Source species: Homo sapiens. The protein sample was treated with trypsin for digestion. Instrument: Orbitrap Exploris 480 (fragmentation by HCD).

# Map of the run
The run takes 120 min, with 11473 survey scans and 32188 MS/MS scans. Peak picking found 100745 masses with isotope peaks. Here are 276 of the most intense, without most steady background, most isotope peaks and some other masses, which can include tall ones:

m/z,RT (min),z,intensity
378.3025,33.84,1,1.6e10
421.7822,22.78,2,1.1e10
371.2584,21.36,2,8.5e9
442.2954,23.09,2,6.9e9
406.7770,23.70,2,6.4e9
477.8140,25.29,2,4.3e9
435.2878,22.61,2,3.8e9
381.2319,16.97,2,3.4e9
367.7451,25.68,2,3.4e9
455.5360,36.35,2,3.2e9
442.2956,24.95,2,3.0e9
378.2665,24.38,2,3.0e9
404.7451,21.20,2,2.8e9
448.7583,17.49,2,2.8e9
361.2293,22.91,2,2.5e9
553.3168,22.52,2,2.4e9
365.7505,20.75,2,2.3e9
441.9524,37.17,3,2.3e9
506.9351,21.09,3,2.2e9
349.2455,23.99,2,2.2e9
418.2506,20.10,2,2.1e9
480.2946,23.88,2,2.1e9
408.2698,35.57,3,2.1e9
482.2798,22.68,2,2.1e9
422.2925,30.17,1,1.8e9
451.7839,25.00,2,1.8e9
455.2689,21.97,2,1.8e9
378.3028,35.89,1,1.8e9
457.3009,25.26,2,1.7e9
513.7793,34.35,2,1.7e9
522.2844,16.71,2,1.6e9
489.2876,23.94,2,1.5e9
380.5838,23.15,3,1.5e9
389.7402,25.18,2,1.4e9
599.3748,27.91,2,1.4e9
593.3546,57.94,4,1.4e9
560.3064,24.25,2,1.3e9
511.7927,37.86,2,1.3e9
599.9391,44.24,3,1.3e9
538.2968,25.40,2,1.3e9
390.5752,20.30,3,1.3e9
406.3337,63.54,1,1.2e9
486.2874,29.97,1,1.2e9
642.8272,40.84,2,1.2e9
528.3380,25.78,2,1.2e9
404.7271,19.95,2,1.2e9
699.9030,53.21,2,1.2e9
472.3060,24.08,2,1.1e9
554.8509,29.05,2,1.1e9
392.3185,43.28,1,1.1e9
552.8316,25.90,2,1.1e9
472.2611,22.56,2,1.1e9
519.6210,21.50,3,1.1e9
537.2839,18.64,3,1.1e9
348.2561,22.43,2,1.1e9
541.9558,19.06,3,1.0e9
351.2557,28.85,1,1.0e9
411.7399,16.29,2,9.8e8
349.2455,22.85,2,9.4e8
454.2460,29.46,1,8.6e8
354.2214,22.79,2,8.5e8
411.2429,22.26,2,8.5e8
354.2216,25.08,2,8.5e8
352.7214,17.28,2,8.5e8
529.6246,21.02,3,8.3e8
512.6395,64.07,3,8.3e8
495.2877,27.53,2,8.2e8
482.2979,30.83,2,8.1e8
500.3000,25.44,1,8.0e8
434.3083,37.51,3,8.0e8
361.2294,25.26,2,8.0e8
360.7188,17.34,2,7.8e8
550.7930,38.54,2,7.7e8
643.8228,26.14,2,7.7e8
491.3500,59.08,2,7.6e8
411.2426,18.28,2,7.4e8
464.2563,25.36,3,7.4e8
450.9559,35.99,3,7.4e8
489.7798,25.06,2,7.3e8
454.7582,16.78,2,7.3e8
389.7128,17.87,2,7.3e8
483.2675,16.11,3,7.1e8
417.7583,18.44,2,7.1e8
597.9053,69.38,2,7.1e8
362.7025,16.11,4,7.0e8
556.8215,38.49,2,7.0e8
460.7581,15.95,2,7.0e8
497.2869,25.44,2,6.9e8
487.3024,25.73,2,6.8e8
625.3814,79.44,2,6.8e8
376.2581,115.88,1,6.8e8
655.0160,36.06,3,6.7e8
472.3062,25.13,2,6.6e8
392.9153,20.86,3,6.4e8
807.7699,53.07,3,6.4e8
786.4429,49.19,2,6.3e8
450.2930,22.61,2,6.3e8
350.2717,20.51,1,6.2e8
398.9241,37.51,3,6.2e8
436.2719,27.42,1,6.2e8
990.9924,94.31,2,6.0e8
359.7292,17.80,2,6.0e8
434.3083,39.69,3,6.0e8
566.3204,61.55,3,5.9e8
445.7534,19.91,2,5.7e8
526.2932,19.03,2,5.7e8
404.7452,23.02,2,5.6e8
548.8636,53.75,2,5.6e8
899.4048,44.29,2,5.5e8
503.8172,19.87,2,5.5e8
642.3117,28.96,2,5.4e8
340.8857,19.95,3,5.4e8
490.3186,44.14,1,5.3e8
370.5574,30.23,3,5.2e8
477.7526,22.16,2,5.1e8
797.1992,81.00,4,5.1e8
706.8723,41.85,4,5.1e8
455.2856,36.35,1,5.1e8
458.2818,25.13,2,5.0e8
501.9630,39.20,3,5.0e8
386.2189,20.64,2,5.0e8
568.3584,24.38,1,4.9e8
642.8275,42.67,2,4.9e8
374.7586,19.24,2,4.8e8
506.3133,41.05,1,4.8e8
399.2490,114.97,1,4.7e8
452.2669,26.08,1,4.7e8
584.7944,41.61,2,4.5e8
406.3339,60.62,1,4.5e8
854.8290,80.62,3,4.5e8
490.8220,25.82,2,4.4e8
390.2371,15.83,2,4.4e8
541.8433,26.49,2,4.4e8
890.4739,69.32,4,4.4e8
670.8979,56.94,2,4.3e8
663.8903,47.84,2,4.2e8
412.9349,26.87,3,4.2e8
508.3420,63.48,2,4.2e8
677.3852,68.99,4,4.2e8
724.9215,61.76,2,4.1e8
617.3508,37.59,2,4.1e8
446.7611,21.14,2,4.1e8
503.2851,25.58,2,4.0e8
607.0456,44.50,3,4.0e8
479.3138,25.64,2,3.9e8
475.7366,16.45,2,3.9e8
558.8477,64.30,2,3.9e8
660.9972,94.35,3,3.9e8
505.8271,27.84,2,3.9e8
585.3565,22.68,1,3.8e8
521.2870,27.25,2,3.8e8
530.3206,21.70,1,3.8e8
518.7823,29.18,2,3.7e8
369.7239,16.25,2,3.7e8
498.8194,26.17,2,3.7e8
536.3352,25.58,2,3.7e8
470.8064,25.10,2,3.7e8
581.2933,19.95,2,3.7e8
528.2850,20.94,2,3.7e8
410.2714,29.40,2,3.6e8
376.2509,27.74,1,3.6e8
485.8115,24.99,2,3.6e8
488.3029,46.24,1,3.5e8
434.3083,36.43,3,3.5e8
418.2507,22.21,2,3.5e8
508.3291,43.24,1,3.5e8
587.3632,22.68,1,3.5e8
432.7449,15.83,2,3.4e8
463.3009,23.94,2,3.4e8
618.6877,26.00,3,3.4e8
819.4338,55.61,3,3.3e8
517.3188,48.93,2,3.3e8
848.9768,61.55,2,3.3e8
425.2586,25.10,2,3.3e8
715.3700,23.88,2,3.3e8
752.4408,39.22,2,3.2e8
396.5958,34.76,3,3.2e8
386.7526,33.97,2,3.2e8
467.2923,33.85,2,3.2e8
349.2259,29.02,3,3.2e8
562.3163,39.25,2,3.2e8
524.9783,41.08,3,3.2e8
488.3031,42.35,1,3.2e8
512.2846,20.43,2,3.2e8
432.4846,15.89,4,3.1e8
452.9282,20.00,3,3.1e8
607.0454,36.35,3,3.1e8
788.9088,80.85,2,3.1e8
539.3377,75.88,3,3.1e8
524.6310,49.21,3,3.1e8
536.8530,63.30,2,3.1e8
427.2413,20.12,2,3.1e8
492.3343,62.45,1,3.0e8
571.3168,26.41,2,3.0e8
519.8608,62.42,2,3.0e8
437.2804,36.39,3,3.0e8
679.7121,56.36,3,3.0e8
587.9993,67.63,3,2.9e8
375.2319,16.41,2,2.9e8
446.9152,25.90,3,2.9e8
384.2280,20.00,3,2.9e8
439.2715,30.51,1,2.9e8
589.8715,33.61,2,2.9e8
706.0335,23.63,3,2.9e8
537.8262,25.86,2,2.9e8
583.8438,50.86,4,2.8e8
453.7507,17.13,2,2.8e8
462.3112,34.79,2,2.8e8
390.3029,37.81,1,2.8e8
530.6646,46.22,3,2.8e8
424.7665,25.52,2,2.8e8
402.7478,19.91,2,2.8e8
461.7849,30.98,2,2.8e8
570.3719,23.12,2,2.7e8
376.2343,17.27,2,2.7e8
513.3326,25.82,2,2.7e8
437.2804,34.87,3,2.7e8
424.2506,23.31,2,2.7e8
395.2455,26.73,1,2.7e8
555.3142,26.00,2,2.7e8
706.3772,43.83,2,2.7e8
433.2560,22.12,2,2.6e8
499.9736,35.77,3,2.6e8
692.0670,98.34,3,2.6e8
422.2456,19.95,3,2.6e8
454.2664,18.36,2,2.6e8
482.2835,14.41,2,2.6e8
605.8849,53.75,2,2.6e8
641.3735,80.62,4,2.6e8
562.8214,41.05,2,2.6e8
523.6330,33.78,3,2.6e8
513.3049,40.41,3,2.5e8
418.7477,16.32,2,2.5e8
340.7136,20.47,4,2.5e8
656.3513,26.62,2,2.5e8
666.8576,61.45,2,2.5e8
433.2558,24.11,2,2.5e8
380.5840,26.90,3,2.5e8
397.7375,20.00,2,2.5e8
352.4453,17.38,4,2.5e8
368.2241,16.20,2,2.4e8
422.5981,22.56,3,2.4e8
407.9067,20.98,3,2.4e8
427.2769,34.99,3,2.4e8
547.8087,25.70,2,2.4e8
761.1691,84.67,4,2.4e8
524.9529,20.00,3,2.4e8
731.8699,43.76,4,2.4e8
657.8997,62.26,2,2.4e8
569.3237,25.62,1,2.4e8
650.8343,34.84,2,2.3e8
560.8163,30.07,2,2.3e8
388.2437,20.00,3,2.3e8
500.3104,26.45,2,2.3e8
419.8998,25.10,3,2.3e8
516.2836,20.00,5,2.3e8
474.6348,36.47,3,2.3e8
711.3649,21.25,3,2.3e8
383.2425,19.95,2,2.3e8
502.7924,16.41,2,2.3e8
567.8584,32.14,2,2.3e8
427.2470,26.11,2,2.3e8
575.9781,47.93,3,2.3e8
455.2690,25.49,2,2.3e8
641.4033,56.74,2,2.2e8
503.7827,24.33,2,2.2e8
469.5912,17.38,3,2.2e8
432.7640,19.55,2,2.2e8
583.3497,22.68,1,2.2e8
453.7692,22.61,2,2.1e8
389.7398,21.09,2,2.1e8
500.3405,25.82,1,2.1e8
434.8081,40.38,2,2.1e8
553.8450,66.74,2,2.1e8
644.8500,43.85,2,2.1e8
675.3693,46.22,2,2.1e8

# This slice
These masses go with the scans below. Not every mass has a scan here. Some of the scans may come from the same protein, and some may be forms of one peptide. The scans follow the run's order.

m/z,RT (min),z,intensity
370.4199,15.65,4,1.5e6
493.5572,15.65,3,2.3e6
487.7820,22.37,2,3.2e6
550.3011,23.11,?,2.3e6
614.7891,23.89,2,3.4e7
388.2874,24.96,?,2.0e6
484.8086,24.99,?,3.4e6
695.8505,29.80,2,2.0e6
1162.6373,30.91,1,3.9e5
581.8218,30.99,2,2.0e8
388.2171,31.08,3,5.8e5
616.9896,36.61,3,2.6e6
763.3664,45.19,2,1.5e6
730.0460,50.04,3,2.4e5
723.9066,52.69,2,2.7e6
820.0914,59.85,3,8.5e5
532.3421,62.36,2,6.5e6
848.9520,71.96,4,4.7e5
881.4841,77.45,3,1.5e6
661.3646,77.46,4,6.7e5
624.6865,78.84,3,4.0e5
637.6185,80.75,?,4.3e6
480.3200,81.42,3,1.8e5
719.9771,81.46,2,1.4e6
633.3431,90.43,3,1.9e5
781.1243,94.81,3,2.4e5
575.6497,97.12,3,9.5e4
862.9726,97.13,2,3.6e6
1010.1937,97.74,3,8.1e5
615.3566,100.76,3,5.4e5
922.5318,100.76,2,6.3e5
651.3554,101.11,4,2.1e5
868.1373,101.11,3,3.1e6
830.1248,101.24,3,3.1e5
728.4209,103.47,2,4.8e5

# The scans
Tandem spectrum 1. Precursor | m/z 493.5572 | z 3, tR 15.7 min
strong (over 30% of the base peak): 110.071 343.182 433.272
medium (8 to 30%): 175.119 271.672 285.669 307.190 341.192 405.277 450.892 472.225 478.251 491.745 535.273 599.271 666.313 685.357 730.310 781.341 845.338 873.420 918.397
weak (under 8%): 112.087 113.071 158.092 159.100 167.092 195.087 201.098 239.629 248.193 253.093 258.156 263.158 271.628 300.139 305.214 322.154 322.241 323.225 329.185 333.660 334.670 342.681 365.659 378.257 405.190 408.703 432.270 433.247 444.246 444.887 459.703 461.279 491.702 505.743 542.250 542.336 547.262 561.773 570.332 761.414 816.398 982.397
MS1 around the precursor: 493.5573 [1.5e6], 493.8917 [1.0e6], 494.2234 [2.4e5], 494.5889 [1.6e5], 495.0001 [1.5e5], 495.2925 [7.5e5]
Proposed sequence: [TMTpro]-QHDMGHM[Oxidation]M[Oxidation]R
How sure: 99%
Also possible: -
Protein: Fibronectin (FN1, P02751)
Assignments: imm(H) 110.071, imm(R-NH3) 112.087, y1-NH3 158.092, internal-GH-CO 167.092, y1 175.119, internal-GH 195.087, internal-HD 253.093, y2-CH4SO 258.156, b2 2+ 285.669, intact tag 305.214, y2 322.154, b3-NH3 2+ 334.670, b3 2+ 343.182, y3-CH4SO 405.190, a1 405.277, b4 2+ 408.703, b1 433.272, parent-CH4SO 3+ 472.225, b6 2+ 505.743, y4-CH4SO 542.250, a2 542.336, b2 570.332, y5-CH4SO 599.271, b3 685.357, y6-CH4SO 730.310, b4 816.398, y7-CH4SO 845.338, b5 873.420, y8-CH4SO 982.397

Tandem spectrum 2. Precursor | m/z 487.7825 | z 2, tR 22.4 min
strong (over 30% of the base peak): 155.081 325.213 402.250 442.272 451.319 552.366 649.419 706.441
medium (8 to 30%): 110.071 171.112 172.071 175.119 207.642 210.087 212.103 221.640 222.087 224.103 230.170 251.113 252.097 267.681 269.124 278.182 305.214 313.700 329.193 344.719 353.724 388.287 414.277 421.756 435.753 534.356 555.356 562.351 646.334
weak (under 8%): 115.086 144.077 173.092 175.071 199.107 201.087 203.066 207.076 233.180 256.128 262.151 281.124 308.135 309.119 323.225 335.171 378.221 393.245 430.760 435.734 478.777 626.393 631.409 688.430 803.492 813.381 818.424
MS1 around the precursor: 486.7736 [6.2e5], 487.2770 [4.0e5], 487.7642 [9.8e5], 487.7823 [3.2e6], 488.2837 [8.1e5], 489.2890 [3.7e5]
Proposed sequence: NGPGPTK[TMTpro]
How sure: 99%
Also possible: -
Protein: Fibronectin (FN1, P02751)
Assignments: a2 144.077, internal-GP 155.081, internal-PT-CO 171.112, b2 172.071, internal-PT 199.107, internal-GPG 212.103, b3-H2O 251.113, b3-NH3 252.097, internal-GPT 256.128, b3 269.124, intact tag 305.214, b4-H2O 308.135, b4-NH3 309.119, y4-H2O 2+ 344.719, y4 2+ 353.724, y5-H2O 2+ 393.245, y5 2+ 402.250, y6-H2O 2+ 421.756, y6 2+ 430.760, y1 451.319, parent-H2O 2+ 478.777, y2-H2O 534.356, y2 552.366, y3-H2O 631.409, y3 649.419, y4-H2O 688.430, y4 706.441, y5 803.492

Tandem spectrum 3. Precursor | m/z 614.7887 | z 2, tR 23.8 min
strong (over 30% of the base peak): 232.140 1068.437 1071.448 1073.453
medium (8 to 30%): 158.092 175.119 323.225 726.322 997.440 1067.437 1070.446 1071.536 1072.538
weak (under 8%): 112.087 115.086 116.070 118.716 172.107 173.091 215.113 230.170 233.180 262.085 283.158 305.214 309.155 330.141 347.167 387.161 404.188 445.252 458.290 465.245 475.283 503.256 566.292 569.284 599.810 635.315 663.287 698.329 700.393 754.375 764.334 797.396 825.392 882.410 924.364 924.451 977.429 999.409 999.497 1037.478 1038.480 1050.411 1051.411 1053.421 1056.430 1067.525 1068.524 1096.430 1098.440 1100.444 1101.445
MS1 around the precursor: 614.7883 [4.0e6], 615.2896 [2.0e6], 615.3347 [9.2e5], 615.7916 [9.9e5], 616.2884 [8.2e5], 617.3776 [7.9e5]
Proposed sequence: [TMTpro]-C[Carbamidomethyl]TC[Carbamidomethyl]VGN[Deamidated]GR
How sure: 99%
Also possible: -
Protein: Fibronectin (FN1, P02751)
Assignments: imm(R-NH3) 112.087, y1-NH3 158.092, y1 175.119, y2-NH3 215.113, y2 232.140, intact tag 305.214, y3-NH3 330.141, y3 347.167, y4-NH3 387.161, y4 404.188, b1 465.245, y5 503.256, b2 566.292, y6 663.287, a3 698.329, b3 726.322, y7 764.334, a4 797.396, b4 825.392, b5 882.410, b6 997.440

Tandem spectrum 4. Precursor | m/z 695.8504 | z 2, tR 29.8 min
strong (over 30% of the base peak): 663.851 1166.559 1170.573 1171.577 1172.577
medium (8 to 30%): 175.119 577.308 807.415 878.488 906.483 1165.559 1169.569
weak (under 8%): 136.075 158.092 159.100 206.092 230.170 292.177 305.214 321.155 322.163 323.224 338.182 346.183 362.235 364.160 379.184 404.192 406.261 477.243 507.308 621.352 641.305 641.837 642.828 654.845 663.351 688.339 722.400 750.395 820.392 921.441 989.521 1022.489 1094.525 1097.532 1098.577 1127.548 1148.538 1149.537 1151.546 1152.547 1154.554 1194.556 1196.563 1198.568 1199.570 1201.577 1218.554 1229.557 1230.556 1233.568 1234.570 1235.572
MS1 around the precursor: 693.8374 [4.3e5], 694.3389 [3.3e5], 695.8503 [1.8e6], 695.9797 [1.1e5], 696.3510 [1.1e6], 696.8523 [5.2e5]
Proposed sequence: [TMTpro]-TTNEGVM[Oxidation]YR
How sure: 90%
Also possible: -
Protein: Fibronectin (FN1, P02751)
Assignments: imm(Y) 136.075, y1-NH3 158.092, y1 175.119, intact tag 305.214, y5 2+ 321.155, y2 338.182, b1 406.261, b2 507.308, y5-CH4SO 577.308, b3 621.352, y5 641.305, parent-CH4SO 2+ 663.851, a4 722.400, b4 750.395, b5 807.415, y7-CH4SO 820.392, a6 878.488, b6 906.483, y8-CH4SO 921.441, b7-CH4SO 989.521, b8-H2O 1198.568, b8-H2O 13C 1199.570

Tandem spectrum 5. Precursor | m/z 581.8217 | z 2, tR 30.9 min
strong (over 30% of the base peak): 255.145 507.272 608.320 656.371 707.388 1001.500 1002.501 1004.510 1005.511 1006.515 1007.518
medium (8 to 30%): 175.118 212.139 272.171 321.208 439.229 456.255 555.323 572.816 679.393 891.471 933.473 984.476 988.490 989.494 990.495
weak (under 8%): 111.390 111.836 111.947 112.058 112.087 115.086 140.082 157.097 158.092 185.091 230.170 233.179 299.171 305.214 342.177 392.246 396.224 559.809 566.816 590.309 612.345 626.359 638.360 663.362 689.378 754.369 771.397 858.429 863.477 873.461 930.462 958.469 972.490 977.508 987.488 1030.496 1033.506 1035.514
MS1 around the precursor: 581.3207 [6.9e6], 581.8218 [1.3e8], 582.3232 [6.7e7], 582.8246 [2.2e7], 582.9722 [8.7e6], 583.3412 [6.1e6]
Proposed sequence: [TMTpro]-SDTVPSPR
How sure: 99%
Also possible: -
Protein: Fibronectin (FN1, P02751)
Assignments: imm(R-NH3) 112.087, y1-NH3 158.092, y1 175.118, y2-NH3 255.145, y2 272.171, intact tag 305.214, y3-NH3 342.177, b1 392.246, y4-NH3 439.229, y4 456.255, b2 507.272, y5 555.323, parent-H2O 2+ 572.816, b3-H2O 590.309, b3 608.320, y6-H2O 638.360, y6 656.371, a4 679.393, b4-H2O 689.378, b4 707.388, y7-NH3 754.369, y7 771.397, a6 863.477, b6-H2O 873.461, b6 891.471

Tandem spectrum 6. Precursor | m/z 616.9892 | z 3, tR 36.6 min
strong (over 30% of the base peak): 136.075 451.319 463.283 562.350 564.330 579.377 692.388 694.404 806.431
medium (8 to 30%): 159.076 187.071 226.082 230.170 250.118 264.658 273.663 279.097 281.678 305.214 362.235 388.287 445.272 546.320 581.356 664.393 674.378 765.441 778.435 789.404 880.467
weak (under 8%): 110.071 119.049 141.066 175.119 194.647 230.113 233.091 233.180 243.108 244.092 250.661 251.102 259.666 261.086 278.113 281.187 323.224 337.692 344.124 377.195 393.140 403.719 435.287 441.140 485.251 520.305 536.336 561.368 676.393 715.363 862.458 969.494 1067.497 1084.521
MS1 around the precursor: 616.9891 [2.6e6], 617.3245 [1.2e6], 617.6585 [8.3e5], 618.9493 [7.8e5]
Proposed sequence: [TMTpro]-GTTQNYDADQK[TMTpro]
How sure: 99%
Also possible: -
Protein: Fibronectin (FN1, P02751)
Assignments: imm(Y) 136.075, internal-DA-CO 159.076, internal-DA 187.071, internal-TQ 230.113, internal-QN 243.108, internal-DQ 244.092, internal-NY-CO 250.118, internal-YD-CO 251.102, internal-NY 278.113, internal-YD 279.097, y2-NH3 2+ 281.678, intact tag 305.214, b1 362.235, internal-NYD 393.140, a2 435.287, b2-H2O 445.272, y1 451.319, b2 463.283, a3 536.336, b3-H2O 546.320, y2-H2O 561.368, y2-NH3 562.350, b3 564.330, y2 579.377, a4 664.393, b4-H2O 674.378, y3-H2O 676.393, b4 692.388, y3 694.404, y4 765.441, a5 778.435, b5-NH3 789.404, b5 806.431, y5-H2O 862.458, y5 880.467, b6 969.494, b7-NH3 1067.497, b7 1084.521

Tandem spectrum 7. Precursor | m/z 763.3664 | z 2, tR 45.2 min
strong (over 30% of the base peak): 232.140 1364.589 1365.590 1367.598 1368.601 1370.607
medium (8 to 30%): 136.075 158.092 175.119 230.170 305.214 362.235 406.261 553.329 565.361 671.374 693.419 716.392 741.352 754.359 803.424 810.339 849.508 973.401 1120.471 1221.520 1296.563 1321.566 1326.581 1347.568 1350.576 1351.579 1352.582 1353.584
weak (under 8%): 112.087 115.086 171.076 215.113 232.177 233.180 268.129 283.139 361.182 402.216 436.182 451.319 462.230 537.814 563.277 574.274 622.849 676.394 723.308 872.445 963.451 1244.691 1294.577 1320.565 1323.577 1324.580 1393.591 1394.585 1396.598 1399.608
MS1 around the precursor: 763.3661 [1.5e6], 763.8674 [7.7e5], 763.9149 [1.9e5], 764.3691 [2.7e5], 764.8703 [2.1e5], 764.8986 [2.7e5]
Proposed sequence: [TMTpro]-TFYSC[Carbamidomethyl]TTEGR
How sure: 99%
Also possible: -
Protein: Fibronectin (FN1, P02751)
Assignments: imm(R-NH3) 112.087, imm(Y) 136.075, y1-NH3 158.092, y1 175.119, y2-NH3 215.113, y2 232.140, intact tag 305.214, y3 361.182, b1 406.261, y4 462.230, b2 553.329, y5 563.277, b3 716.392, y6 723.308, parent-H2O 2+ 754.359, b4 803.424, y7 810.339, b5 963.451, y8 973.401, y9 1120.471

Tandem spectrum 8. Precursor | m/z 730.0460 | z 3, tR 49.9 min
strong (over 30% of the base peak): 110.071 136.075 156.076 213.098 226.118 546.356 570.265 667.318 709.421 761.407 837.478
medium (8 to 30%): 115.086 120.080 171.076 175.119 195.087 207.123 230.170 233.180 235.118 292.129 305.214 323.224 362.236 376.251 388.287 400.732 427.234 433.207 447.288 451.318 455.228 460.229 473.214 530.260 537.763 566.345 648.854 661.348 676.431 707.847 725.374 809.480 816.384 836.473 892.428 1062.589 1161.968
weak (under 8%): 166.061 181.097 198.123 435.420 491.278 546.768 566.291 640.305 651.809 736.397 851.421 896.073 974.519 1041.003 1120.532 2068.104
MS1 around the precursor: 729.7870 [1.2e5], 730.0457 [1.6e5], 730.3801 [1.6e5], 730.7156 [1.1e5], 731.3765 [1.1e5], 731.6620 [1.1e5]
Proposed sequence: [TMTpro]-AAVYQPQPHPQPPPYGH
How sure: 99%
Also possible: -
Protein: Fibronectin (FN1, P02751)
Assignments: imm(H) 110.071, imm(Y) 136.075, y1 156.076, y2-H2O 195.087, internal-QP-CO 198.123, internal-PH-CO 207.123, y2 213.098, internal-QP 226.118, internal-PH 235.118, internal-YQ 292.129, intact tag 305.214, b1 376.251, b2 447.288, internal-PPPY 455.228, internal-PQPH 460.229, y4 473.214, b3 546.356, y5 570.265, b9 2+ 648.854, y6 667.318, b4 709.421, b11 2+ 761.407, a5 809.480, b5 837.478, y8 892.428, b7 1062.589

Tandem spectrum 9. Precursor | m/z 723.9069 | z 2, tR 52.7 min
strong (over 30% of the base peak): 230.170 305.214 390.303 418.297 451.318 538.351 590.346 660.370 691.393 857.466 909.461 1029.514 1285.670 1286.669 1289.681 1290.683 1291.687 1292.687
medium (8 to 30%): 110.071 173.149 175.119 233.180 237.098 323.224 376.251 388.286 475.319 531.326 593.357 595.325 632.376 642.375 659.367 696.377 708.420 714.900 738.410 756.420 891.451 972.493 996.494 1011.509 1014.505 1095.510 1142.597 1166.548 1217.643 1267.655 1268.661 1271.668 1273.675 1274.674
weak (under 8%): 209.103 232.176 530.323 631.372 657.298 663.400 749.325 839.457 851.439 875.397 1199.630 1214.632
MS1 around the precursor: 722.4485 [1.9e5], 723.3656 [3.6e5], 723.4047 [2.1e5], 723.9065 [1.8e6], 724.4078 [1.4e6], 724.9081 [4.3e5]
Proposed sequence: [TMTpro]-IGDTW[Dioxidation]SK[TMTpro]
How sure: 90%
Also possible: -
Protein: Fibronectin (FN1, P02751)
Assignments: intact tag 305.214, a1 390.303, b1 418.297, y1 451.318, b2 475.319, y2 538.351, b3 590.346, a4 663.400, b4 691.393, parent-H2O 2+ 714.900, y3-H2O 738.410, y3 756.420, y4-H2O 839.457, y4 857.466, b5-H2O 891.451, b5 909.461, y5 972.493, b6 996.494, y6-H2O 1011.509, y6 1029.514

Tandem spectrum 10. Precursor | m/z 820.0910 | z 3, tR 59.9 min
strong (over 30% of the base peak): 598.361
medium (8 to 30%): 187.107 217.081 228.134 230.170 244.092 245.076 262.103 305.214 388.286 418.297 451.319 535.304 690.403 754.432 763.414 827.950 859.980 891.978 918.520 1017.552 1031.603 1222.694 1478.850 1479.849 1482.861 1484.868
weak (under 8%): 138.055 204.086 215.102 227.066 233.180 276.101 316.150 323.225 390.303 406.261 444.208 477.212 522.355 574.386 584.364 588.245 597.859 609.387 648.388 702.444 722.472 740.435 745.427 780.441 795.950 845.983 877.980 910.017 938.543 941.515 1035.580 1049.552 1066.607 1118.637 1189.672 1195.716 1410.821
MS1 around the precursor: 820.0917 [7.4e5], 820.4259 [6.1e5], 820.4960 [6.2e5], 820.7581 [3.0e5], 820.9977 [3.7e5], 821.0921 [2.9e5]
Proposed sequence: [TMTpro]-TEIDK[TMTpro]PSQM[Oxidation]QVTDVQD
How sure: 99%
Also possible: -
Protein: Fibronectin (FN1, P02751)
Assignments: internal-DV-CO 187.107, internal-DV 215.102, internal-TD 217.081, internal-QV 228.134, y2-H2O 244.092, y2-NH3 245.076, y2 262.103, internal-QM[Oxidation] 276.101, intact tag 305.214, internal-VTD 316.150, b1 406.261, internal-QVTD 444.208, b2 535.304, internal-PSQM[Oxidation]Q 588.245, b5 2+ 598.361, b3 648.388, b7 2+ 690.403, b8-H2O 2+ 745.427, b8 2+ 754.432, b4 763.414, b9 2+ 827.950, b10 2+ 891.978, b11 2+ 941.515, b13 2+ 1049.552, b5 1195.716

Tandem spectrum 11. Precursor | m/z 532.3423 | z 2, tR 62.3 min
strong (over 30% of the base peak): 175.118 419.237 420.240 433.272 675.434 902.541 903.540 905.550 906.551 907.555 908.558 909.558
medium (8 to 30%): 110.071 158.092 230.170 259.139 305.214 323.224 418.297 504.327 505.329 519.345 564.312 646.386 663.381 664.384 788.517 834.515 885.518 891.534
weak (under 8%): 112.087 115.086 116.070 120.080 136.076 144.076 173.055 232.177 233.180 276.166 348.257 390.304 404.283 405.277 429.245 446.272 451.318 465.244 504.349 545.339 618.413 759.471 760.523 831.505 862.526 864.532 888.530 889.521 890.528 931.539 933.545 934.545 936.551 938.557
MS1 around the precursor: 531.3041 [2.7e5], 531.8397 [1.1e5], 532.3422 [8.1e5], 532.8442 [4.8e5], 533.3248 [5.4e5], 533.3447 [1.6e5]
Proposed sequence: [TMTpro]-LTVGLTR
How sure: 99%
Also possible: -
Protein: Fibronectin (FN1, P02751)
Assignments: imm(R-NH3) 112.087, y1-NH3 158.092, y1 175.118, y2-NH3 259.139, y2 276.166, intact tag 305.214, a1 390.304, b1 418.297, y4-NH3 429.245, y4 446.272, b2 519.345, y5 545.339, b3 618.413, y6 646.386, b4 675.434, a5 760.523, b5 788.517

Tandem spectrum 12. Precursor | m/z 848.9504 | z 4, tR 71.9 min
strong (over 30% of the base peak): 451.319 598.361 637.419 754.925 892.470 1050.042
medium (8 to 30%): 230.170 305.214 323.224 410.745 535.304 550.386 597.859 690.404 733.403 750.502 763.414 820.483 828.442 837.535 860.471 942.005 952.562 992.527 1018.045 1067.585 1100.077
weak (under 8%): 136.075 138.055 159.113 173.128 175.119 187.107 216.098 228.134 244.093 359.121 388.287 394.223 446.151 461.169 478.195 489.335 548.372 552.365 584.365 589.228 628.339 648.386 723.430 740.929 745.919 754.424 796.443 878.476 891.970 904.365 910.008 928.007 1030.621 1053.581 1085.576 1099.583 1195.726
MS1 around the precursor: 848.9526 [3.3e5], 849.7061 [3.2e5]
Relative to scan 10, this peptide measures about 934.52 Da heavier. Recurring here: scan 10's b2, b3, b4, b5, b5 2+ and b7 2+.
Proposed sequence: [TMTpro]-TEIDK[TMTpro]PSQ[Deamidated]M[Oxidation]QVTDVQDN[Deamidated]SISVK[TMTpro]
How sure: 95%
Also possible: -
Protein: Fibronectin (FN1, P02751)
Assignments: internal-SV-CO 159.113, internal-SV 187.107, internal-QD-CO 216.098, internal-QV 228.134, internal-QD 244.093, intact tag 305.214, internal-QDN[Deamidated] 359.121, internal-QDN[Deamidated]S 446.151, y1 451.319, internal-PSQ[Deamidated]M[Oxidation] 461.169, b2 535.304, y2 550.386, internal-PSQ[Deamidated]M[Oxidation]Q 589.228, b5 2+ 598.361, y3 637.419, b3 648.386, b7 2+ 690.404, b8-H2O 2+ 745.919, y4 750.502, b8 2+ 754.925, b4 763.414, b9 2+ 828.442, y5 837.535, b10 2+ 892.470, b11 2+ 942.005, y6 952.562, b12 2+ 992.527, b13 2+ 1050.042, y7 1067.585, b14 2+ 1099.583, b14 2+ 13C 1100.077, b5 1195.726

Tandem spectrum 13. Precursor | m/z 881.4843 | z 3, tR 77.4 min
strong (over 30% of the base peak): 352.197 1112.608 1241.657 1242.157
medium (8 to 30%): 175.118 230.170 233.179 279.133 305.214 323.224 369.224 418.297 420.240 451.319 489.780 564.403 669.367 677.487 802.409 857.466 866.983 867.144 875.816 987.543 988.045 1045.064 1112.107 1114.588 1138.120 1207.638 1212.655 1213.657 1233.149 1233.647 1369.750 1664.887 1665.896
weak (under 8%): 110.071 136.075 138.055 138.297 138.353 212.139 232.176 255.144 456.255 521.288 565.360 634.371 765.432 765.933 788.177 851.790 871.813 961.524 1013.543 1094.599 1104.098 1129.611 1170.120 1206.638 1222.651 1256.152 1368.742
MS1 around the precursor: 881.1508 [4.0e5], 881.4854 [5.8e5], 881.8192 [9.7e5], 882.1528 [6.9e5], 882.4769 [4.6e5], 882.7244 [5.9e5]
Proposed sequence: [TMTpro]-DTLTSRPAQGVVTTLENVSPPR
How sure: 99%
Also possible: -
Protein: Fibronectin (FN1, P02751)
Assignments: y1 175.118, y2-NH3 255.144, intact tag 305.214, y3-NH3 352.197, y3 369.224, b1 420.240, y4 456.255, b6 2+ 489.780, b2 521.288, b3 634.371, y6 669.367, b12 2+ 765.432, b12 2+ 13C 765.933, parent-NH3 3+ 875.816, b6-NH3 961.524, b16 2+ 987.543, b16 2+ 13C 988.045, y21 2+ 1112.107, b8-NH3 1129.611, y11 1212.655, y11 13C 1213.657, y13 1368.742, y13 13C 1369.750, y16 1664.887

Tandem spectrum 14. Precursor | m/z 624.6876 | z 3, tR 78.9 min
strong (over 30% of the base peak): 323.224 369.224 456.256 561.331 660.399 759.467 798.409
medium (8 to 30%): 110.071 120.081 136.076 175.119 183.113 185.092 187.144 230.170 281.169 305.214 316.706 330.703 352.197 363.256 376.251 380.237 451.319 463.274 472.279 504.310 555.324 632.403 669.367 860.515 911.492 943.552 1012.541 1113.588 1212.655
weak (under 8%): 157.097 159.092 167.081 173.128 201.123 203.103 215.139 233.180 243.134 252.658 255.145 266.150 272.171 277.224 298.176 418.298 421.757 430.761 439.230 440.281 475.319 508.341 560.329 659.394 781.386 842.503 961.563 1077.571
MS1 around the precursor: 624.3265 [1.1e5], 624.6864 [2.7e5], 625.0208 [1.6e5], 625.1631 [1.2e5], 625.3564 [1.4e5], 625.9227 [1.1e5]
Compared with scan 13, the neutral mass is about 770.39 Da lighter. Shared peaks include that scan's y1, y3, y4, y6 and y11.
Proposed sequence: [TMTpro]-AQGVVTTLENVSPPR
How sure: 99%
Also possible: -
Protein: Fibronectin (FN1, P02751)
Assignments: internal-GV 157.097, internal-SP-H2O 167.081, internal-VT-CO 173.128, y1 175.119, internal-VT-H2O 183.113, internal-SP 185.092, internal-TL-CO 187.144, internal-VT 201.123, internal-TT 203.103, internal-TL 215.139, internal-LE 243.134, y2-NH3 255.145, y2 272.171, intact tag 305.214, y3-NH3 352.197, y3 369.224, b1 376.251, y4-NH3 439.230, y4 456.256, b2 504.310, y5 555.324, b3 561.331, a4 632.403, b4 660.399, y6 669.367, b5 759.467, y7-NH3 781.386, y7 798.409, b6-H2O 842.503, b6 860.515, y8 911.492, b7-H2O 943.552, b7 961.563, y9 1012.541, y10 1113.588, y11 1212.655

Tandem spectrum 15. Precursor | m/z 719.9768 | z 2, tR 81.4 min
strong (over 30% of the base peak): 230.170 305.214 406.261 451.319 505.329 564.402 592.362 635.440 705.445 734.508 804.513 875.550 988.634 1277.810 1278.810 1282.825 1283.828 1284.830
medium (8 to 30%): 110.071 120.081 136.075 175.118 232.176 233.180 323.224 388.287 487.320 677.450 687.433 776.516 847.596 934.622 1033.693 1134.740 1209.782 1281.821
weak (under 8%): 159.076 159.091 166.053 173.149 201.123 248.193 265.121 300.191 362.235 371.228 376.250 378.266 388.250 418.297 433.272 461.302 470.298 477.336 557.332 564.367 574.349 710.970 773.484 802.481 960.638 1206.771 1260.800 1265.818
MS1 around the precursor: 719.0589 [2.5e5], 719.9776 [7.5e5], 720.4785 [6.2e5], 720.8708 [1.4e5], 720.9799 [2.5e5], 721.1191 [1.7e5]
Proposed sequence: [TMTpro]-TVSLVAIK[TMTpro]
How sure: 99%
Also possible: -
Protein: Fibronectin (FN1, P02751)
Assignments: internal-SL 201.123, internal-VSL 300.191, intact tag 305.214, internal-SLVA 371.228, a1 378.266, b1 406.261, y1 451.319, a2 477.336, b2-H2O 487.320, b2 505.329, a3 564.367, y2 564.402, b3-H2O 574.349, b3 592.362, y3 635.440, a4 677.450, b4-H2O 687.433, b4 705.445, parent-H2O 2+ 710.970, y4 734.508, a5 776.516, b5 804.513, y5 847.596, b6 875.550, y6 934.622, a7 960.638, b7 988.634, y7 1033.693

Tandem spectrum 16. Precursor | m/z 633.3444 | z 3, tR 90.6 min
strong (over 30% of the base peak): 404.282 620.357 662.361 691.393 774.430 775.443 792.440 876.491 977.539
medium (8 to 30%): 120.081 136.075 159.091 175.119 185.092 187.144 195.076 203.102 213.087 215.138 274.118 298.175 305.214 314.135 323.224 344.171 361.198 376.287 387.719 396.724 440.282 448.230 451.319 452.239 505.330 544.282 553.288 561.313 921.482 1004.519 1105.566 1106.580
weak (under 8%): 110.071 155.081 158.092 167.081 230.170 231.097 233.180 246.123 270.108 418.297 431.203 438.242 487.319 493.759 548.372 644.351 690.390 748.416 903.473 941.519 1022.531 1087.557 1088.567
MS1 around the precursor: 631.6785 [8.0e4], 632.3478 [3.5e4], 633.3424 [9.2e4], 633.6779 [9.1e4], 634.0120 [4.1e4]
Proposed sequence: [TMTpro]-VTDATETTITISWR
How sure: 99%
Also possible: -
Protein: Fibronectin (FN1, P02751)
Assignments: y1-NH3 158.092, imm(W) 159.091, y1 175.119, internal-TT-H2O 185.092, internal-TI-CO 187.144, internal-TT 203.102, internal-TE-H2O 213.087, internal-TI 215.138, internal-TE 231.097, internal-SW-CO 246.123, internal-SW 274.118, intact tag 305.214, y2-NH3 344.171, y2 361.198, a1 376.287, b1 404.282, y3-NH3 431.203, y3 448.230, b2-H2O 487.319, b2 505.330, y4-NH3 544.282, y4 561.313, b3 620.357, y5-H2O 644.351, y5 662.361, b4 691.393, b5-H2O 774.430, y6 775.443, b5 792.440, y7 876.491, b6-H2O 903.473, b6 921.482, y8 977.539, b7-H2O 1004.519, b7 1022.531, y9-H2O 1088.567, b8-H2O 1105.566, y9 1106.580

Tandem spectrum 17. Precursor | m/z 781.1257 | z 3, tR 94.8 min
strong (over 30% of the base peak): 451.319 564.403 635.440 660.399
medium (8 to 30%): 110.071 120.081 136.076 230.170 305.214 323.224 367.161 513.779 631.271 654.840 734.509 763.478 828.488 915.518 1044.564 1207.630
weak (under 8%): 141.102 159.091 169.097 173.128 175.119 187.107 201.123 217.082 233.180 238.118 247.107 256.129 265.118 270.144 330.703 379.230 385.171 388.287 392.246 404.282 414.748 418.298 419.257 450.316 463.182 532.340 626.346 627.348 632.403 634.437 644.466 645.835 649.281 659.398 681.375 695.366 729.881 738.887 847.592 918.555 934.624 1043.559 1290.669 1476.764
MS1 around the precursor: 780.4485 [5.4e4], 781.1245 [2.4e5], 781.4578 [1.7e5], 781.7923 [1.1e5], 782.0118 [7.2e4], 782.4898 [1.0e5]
Compared with scan 15, this peptide measures about 902.42 Da heavier. The peaks in common include scan 15's y1, y2, y3, y4, y5 and y6.
Proposed sequence: [TMTpro]-NLQPASEYTVSLVAIK[TMTpro]
How sure: 99%
Also possible: -
Protein: Fibronectin (FN1, P02751)
Assignments: imm(Y) 136.076, internal-PA-CO 141.102, internal-PA 169.097, internal-TV-CO 173.128, internal-VS 187.107, internal-TV 201.123, internal-SE 217.082, internal-PAS-H2O 238.118, internal-YT-H2O 247.107, internal-PAS 256.129, internal-YT 265.118, intact tag 305.214, internal-PASE 385.171, b1 419.257, y1 451.319, b2 532.340, y2 564.403, a3 632.403, y3 635.440, internal-PASEYT 649.281, b3 660.399, y4 734.509, b5 828.488, y5 847.592, b6 915.518, y6 934.624, b7 1044.564, b8 1207.630, b9-H2O 1290.669, b11-H2O 1476.764

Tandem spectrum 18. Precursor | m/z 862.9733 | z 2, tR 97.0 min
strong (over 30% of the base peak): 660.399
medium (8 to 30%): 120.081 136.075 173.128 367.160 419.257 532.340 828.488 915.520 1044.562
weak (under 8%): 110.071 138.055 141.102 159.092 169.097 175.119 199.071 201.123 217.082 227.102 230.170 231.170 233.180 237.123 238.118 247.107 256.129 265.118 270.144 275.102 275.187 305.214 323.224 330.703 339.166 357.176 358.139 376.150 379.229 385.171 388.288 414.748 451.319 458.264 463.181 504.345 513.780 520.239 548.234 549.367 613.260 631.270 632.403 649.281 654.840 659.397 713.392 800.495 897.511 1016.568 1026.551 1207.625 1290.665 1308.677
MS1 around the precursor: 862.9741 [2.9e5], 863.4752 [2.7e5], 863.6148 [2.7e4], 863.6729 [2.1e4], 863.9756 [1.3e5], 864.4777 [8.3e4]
Compared with scan 17, this peptide measures about 616.42 Da lighter. Shared peaks include scan 17's b1, b2, b3, b5, b6, b7 and b8. Shifted by that mass: scan 17's y5 to 231.170 (y2 here).
Proposed sequence: [TMTpro]-NLQPASEYTVSLV
How sure: 99%
Also possible: -
Protein: Fibronectin (FN1, P02751)
Assignments: imm(Y) 136.075, internal-PA-CO 141.102, internal-PA 169.097, internal-TV-CO 173.128, internal-SE-H2O 199.071, internal-TV 201.123, internal-SE 217.082, y2 231.170, internal-YT-CO 237.123, internal-PAS-H2O 238.118, internal-YT-H2O 247.107, internal-PAS 256.129, internal-YT 265.118, intact tag 305.214, internal-PASE 385.171, b1 419.257, a2 504.345, b2 532.340, internal-PASEY 548.234, a3 632.403, internal-PASEYT 649.281, b3 660.399, a5 800.495, b5 828.488, b6-H2O 897.511, b6 915.520, a7 1016.568, b7-H2O 1026.551, b7 1044.562, b8 1207.625, b9-H2O 1290.665, b9 1308.677

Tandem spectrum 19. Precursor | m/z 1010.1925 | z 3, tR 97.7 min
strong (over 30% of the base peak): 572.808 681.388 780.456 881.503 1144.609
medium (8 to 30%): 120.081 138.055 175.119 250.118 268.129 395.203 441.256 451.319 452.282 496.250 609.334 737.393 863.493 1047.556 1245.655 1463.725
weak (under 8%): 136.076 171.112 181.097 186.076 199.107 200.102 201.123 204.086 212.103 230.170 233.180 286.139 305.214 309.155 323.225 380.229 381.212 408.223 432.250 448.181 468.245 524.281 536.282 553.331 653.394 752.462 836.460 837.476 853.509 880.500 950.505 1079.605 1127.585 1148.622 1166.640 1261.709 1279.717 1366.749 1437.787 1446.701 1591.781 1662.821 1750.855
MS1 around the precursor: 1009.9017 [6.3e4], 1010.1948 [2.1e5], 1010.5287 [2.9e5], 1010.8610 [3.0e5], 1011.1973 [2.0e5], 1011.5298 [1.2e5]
Proposed sequence: [TMTpro]-FTQVTPTSLSAQW[Dioxidation]TPPNVQLTGYR
How sure: 90%
Also possible: -
Protein: Fibronectin (FN1, P02751)
Assignments: imm(F) 120.081, imm(Y) 136.076, internal-TP-CO 171.112, y1 175.119, internal-TP-H2O 181.097, internal-TP 199.107, internal-AQ 200.102, internal-VT 201.123, internal-PN 212.103, internal-PTS-H2O 268.129, internal-PTS 286.139, intact tag 305.214, internal-PPN 309.155, y3 395.203, internal-PPNV 408.223, internal-QW[Dioxidation]T 448.181, b1 452.282, y4 496.250, y9 2+ 524.281, internal-PPNVQ 536.282, b2 553.331, y10 2+ 572.808, y5 609.334, a3 653.394, b3 681.388, y6 737.393, a4 752.462, b4 780.456, y7 836.460, a5 853.509, b5-H2O 863.493, b5 881.503, y8 950.505, y9 1047.556, b7 1079.605, y10-NH3 1127.585, y10 1144.609, b8-H2O 1148.622, b8 1166.640, y11 1245.655, b9-H2O 1261.709, b9 1279.717, b10 1366.749, b11 1437.787, y12-NH3 1446.701, y12 1463.725, y13 1591.781, y14 1662.821

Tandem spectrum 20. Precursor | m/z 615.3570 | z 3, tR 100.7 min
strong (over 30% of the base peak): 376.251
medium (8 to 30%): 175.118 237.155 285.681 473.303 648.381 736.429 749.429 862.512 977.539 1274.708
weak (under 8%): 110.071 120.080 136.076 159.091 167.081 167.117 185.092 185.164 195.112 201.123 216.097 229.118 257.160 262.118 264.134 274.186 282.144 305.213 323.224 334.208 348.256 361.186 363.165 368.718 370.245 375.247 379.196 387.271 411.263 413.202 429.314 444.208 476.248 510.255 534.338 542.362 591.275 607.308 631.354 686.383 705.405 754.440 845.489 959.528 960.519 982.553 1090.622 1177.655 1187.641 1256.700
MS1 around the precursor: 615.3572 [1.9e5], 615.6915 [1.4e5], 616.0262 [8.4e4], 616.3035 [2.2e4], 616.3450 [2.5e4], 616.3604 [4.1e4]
Proposed sequence: [TMTpro]-APPPSIDLTNFLVR
How sure: 99%
Also possible: -
Protein: Fibronectin (FN1, P02751)
Assignments: imm(F) 120.080, internal-PS-H2O 167.081, internal-PP-CO 167.117, y1 175.118, internal-PS 185.092, internal-PP 195.112, internal-SI 201.123, internal-TN 216.097, internal-ID 229.118, y2-NH3 257.160, internal-NF 262.118, internal-PPS-H2O 264.134, y2 274.186, internal-PPS 282.144, intact tag 305.213, a1 348.256, internal-TNF 363.165, y3-NH3 370.245, b1 376.251, internal-PPPS 379.196, y3 387.271, internal-PSID 413.202, internal-DLTN 444.208, b2 473.303, internal-LTNF 476.248, internal-PPSID 510.255, y4 534.338, a3 542.362, internal-PPPSID 607.308, y5-NH3 631.354, y5 648.381, y12 2+ 686.383, b5-H2O 736.429, y6 749.429, b5 754.440, y7-NH3 845.489, y7 862.512, y8-H2O 959.528, y8-NH3 960.519, y8 977.539, b7 982.553, y9 1090.622, y10 1177.655, y11-H2O 1256.700, y11 1274.708

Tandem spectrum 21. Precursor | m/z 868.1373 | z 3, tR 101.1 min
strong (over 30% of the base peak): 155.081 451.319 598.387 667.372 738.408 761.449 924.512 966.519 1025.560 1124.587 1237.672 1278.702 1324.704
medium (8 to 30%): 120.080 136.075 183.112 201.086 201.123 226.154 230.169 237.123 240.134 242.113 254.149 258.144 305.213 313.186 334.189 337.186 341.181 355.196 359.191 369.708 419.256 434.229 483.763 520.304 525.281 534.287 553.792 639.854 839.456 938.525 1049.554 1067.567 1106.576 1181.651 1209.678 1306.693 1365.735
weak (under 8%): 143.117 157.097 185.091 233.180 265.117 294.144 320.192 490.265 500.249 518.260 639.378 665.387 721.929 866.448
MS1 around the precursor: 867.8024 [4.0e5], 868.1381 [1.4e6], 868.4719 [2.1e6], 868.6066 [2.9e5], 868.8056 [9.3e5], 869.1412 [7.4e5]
Proposed sequence: [TMTpro]-NTFAEVTGLSPGVTYYFK[TMTpro]
How sure: 99%
Also possible: -
Protein: Fibronectin (FN1, P02751)
Assignments: imm(F) 120.080, imm(Y) 136.075, internal-PG 155.081, internal-GV 157.097, internal-VT-H2O 183.112, internal-SP 185.091, internal-AE 201.086, internal-VT 201.123, internal-TY-CO 237.123, internal-VTG-H2O 240.134, internal-SPG 242.113, internal-PGV 254.149, internal-VTG 258.144, internal-TY 265.117, intact tag 305.213, internal-SPGV 341.181, internal-GLSP 355.196, internal-TGLS 359.191, b1 419.256, y1 451.319, internal-PGVTY 518.260, b2 520.304, y2 598.387, a3 639.378, y8 2+ 639.854, b3 667.372, b4 738.408, y3 761.449, y4 924.512, a6 938.525, b6 966.519, y5 1025.560, b7-H2O 1049.554, b7 1067.567, b8-H2O 1106.576, b8 1124.587, y7 1181.651, a9 1209.678, b9 1237.672, y8 1278.702, b10-H2O 1306.693, b10 1324.704, y9 1365.735

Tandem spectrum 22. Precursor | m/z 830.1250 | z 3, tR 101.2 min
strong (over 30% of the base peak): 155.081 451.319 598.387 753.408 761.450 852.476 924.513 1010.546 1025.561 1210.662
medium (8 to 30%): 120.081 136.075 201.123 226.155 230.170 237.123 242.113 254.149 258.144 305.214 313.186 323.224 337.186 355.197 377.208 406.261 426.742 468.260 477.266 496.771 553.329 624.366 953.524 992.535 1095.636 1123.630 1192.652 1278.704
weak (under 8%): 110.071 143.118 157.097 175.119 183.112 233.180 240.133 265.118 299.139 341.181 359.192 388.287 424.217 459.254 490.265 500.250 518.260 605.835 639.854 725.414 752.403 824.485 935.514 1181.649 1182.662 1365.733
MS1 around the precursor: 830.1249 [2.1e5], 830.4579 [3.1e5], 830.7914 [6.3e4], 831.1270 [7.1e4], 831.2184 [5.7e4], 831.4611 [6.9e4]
Relative to scan 21, this peptide measures about 114.04 Da lighter. Shared peaks include that scan's y2, y3, y4, y5, y7, y8, y8 2+ and y9. Moved by the same mass: that scan's b2 to 406.261 (b1 here), b3 to 553.329 (b2 here), b4 to 624.366 (b3 here), b6 to 852.476 (b5 here), b7 to 953.524 (b6 here).
Proposed sequence: [TMTpro]-TFAEVTGLSPGVTYYFK[TMTpro]
How sure: 99%
Also possible: -
Protein: Fibronectin (FN1, P02751)
Assignments: imm(F) 120.081, imm(Y) 136.075, internal-PG 155.081, internal-GV 157.097, internal-VT-H2O 183.112, internal-VT 201.123, internal-TY-CO 237.123, internal-VTG-H2O 240.133, internal-SPG 242.113, internal-PGV 254.149, internal-VTG 258.144, internal-TY 265.118, intact tag 305.214, internal-SPGV 341.181, internal-GLSP 355.197, internal-TGLS 359.192, b1 406.261, y1 451.319, internal-PGVTY 518.260, b2 553.329, y2 598.387, b3 624.366, y8 2+ 639.854, a4 725.414, b4 753.408, y3 761.450, a5 824.485, b5 852.476, y4 924.513, b6-H2O 935.514, b6 953.524, b7-H2O 992.535, b7 1010.546, y5 1025.561, a8 1095.636, b8 1123.630, y7 1181.649, a9 1182.662, b9-H2O 1192.652, b9 1210.662, y8 1278.704, y9 1365.733

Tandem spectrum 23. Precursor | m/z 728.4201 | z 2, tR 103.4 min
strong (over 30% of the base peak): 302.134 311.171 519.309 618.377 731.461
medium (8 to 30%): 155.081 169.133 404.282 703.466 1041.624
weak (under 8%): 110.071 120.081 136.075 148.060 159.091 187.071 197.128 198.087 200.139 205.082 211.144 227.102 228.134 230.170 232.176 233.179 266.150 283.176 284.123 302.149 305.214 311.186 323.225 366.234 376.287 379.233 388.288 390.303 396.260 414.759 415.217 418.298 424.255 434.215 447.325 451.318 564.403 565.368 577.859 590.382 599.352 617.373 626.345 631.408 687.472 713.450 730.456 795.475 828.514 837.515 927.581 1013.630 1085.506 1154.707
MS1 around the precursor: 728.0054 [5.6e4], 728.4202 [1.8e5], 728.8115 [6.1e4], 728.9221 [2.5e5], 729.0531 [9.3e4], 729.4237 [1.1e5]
Proposed sequence: [TMTpro]-VDVIPVNLPGE
How sure: 99%
Also possible: -
Protein: Fibronectin (FN1, P02751)
Assignments: y1 148.060, internal-PG 155.081, internal-PV-CO 169.133, y2-H2O 187.071, internal-PV 197.128, internal-NL-CO 200.139, y2 205.082, internal-IP 211.144, internal-NL 228.134, y3-H2O 284.123, y3 302.134, intact tag 305.214, internal-PVN 311.171, a1 376.287, b1 404.282, y4 415.217, internal-IPVN 424.255, b2 519.309, a3 590.382, b3 618.377, a4 703.466, b4-H2O 713.450, b4 731.461, b5 828.514, b6 927.581, a7 1013.630, b7 1041.624, b8 1154.707

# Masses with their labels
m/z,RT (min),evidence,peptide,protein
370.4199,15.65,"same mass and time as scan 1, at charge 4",[TMTpro]-QHDMGHM[Oxidation]M[Oxidation]R,FN1
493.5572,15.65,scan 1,[TMTpro]-QHDMGHM[Oxidation]M[Oxidation]R,FN1
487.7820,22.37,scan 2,NGPGPTK[TMTpro],FN1
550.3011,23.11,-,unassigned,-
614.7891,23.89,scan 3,[TMTpro]-C[Carbamidomethyl]TC[Carbamidomethyl]VGN[Deamidated]GR,FN1
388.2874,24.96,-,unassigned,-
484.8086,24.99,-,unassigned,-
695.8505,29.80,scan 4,[TMTpro]-TTNEGVM[Oxidation]YR,FN1
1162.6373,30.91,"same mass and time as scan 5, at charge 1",[TMTpro]-SDTVPSPR,FN1
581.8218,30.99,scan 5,[TMTpro]-SDTVPSPR,FN1
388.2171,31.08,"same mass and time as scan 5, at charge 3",[TMTpro]-SDTVPSPR,FN1
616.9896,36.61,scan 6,[TMTpro]-GTTQNYDADQK[TMTpro],FN1
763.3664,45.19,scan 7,[TMTpro]-TFYSC[Carbamidomethyl]TTEGR,FN1
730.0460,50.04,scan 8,[TMTpro]-AAVYQPQPHPQPPPYGH,FN1
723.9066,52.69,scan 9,[TMTpro]-IGDTW[Dioxidation]SK[TMTpro],FN1
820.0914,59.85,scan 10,[TMTpro]-TEIDK[TMTpro]PSQM[Oxidation]QVTDVQD,FN1
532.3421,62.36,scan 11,[TMTpro]-LTVGLTR,FN1
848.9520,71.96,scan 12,[TMTpro]-TEIDK[TMTpro]PSQ[Deamidated]M[Oxidation]QVTDVQDN[Deamidated]SISVK[TMTpro],FN1
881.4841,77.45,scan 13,[TMTpro]-DTLTSRPAQGVVTTLENVSPPR,FN1
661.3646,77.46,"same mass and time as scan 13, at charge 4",[TMTpro]-DTLTSRPAQGVVTTLENVSPPR,FN1
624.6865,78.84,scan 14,[TMTpro]-AQGVVTTLENVSPPR,FN1
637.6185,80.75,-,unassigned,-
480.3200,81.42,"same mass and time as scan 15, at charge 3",[TMTpro]-TVSLVAIK[TMTpro],FN1
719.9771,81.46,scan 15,[TMTpro]-TVSLVAIK[TMTpro],FN1
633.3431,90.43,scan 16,[TMTpro]-VTDATETTITISWR,FN1
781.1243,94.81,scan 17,[TMTpro]-NLQPASEYTVSLVAIK[TMTpro],FN1
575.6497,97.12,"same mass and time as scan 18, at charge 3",[TMTpro]-NLQPASEYTVSLV,FN1
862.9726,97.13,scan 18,[TMTpro]-NLQPASEYTVSLV,FN1
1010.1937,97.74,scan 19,[TMTpro]-FTQVTPTSLSAQW[Dioxidation]TPPNVQLTGYR,FN1
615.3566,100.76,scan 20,[TMTpro]-APPPSIDLTNFLVR,FN1
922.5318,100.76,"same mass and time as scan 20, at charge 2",[TMTpro]-APPPSIDLTNFLVR,FN1
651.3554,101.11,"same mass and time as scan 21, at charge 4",[TMTpro]-NTFAEVTGLSPGVTYYFK[TMTpro],FN1
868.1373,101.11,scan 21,[TMTpro]-NTFAEVTGLSPGVTYYFK[TMTpro],FN1
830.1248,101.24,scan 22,[TMTpro]-TFAEVTGLSPGVTYYFK[TMTpro],FN1
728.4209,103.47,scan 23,[TMTpro]-VDVIPVNLPGE,FN1

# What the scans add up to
- Scans 1, 2, 3, 4, 5, 6, 7, 8, 9, 10, 11, 12, 13, 14, 15, 16, 17, 18, 19, 20, 21, 22 and 23: 23 peptides of Fibronectin (FN1, P02751). These scans cover residues 242-248, 291-307, 370-379, 447-457, 471-479, 487-503, 904-911, 939-949, 959-976, 1029-1035, 1055-1070, 1379-1392, 1631-1652, 1671-1677, 1821-1844, 1888-1909 and 1913-1926 of its 2477 residues.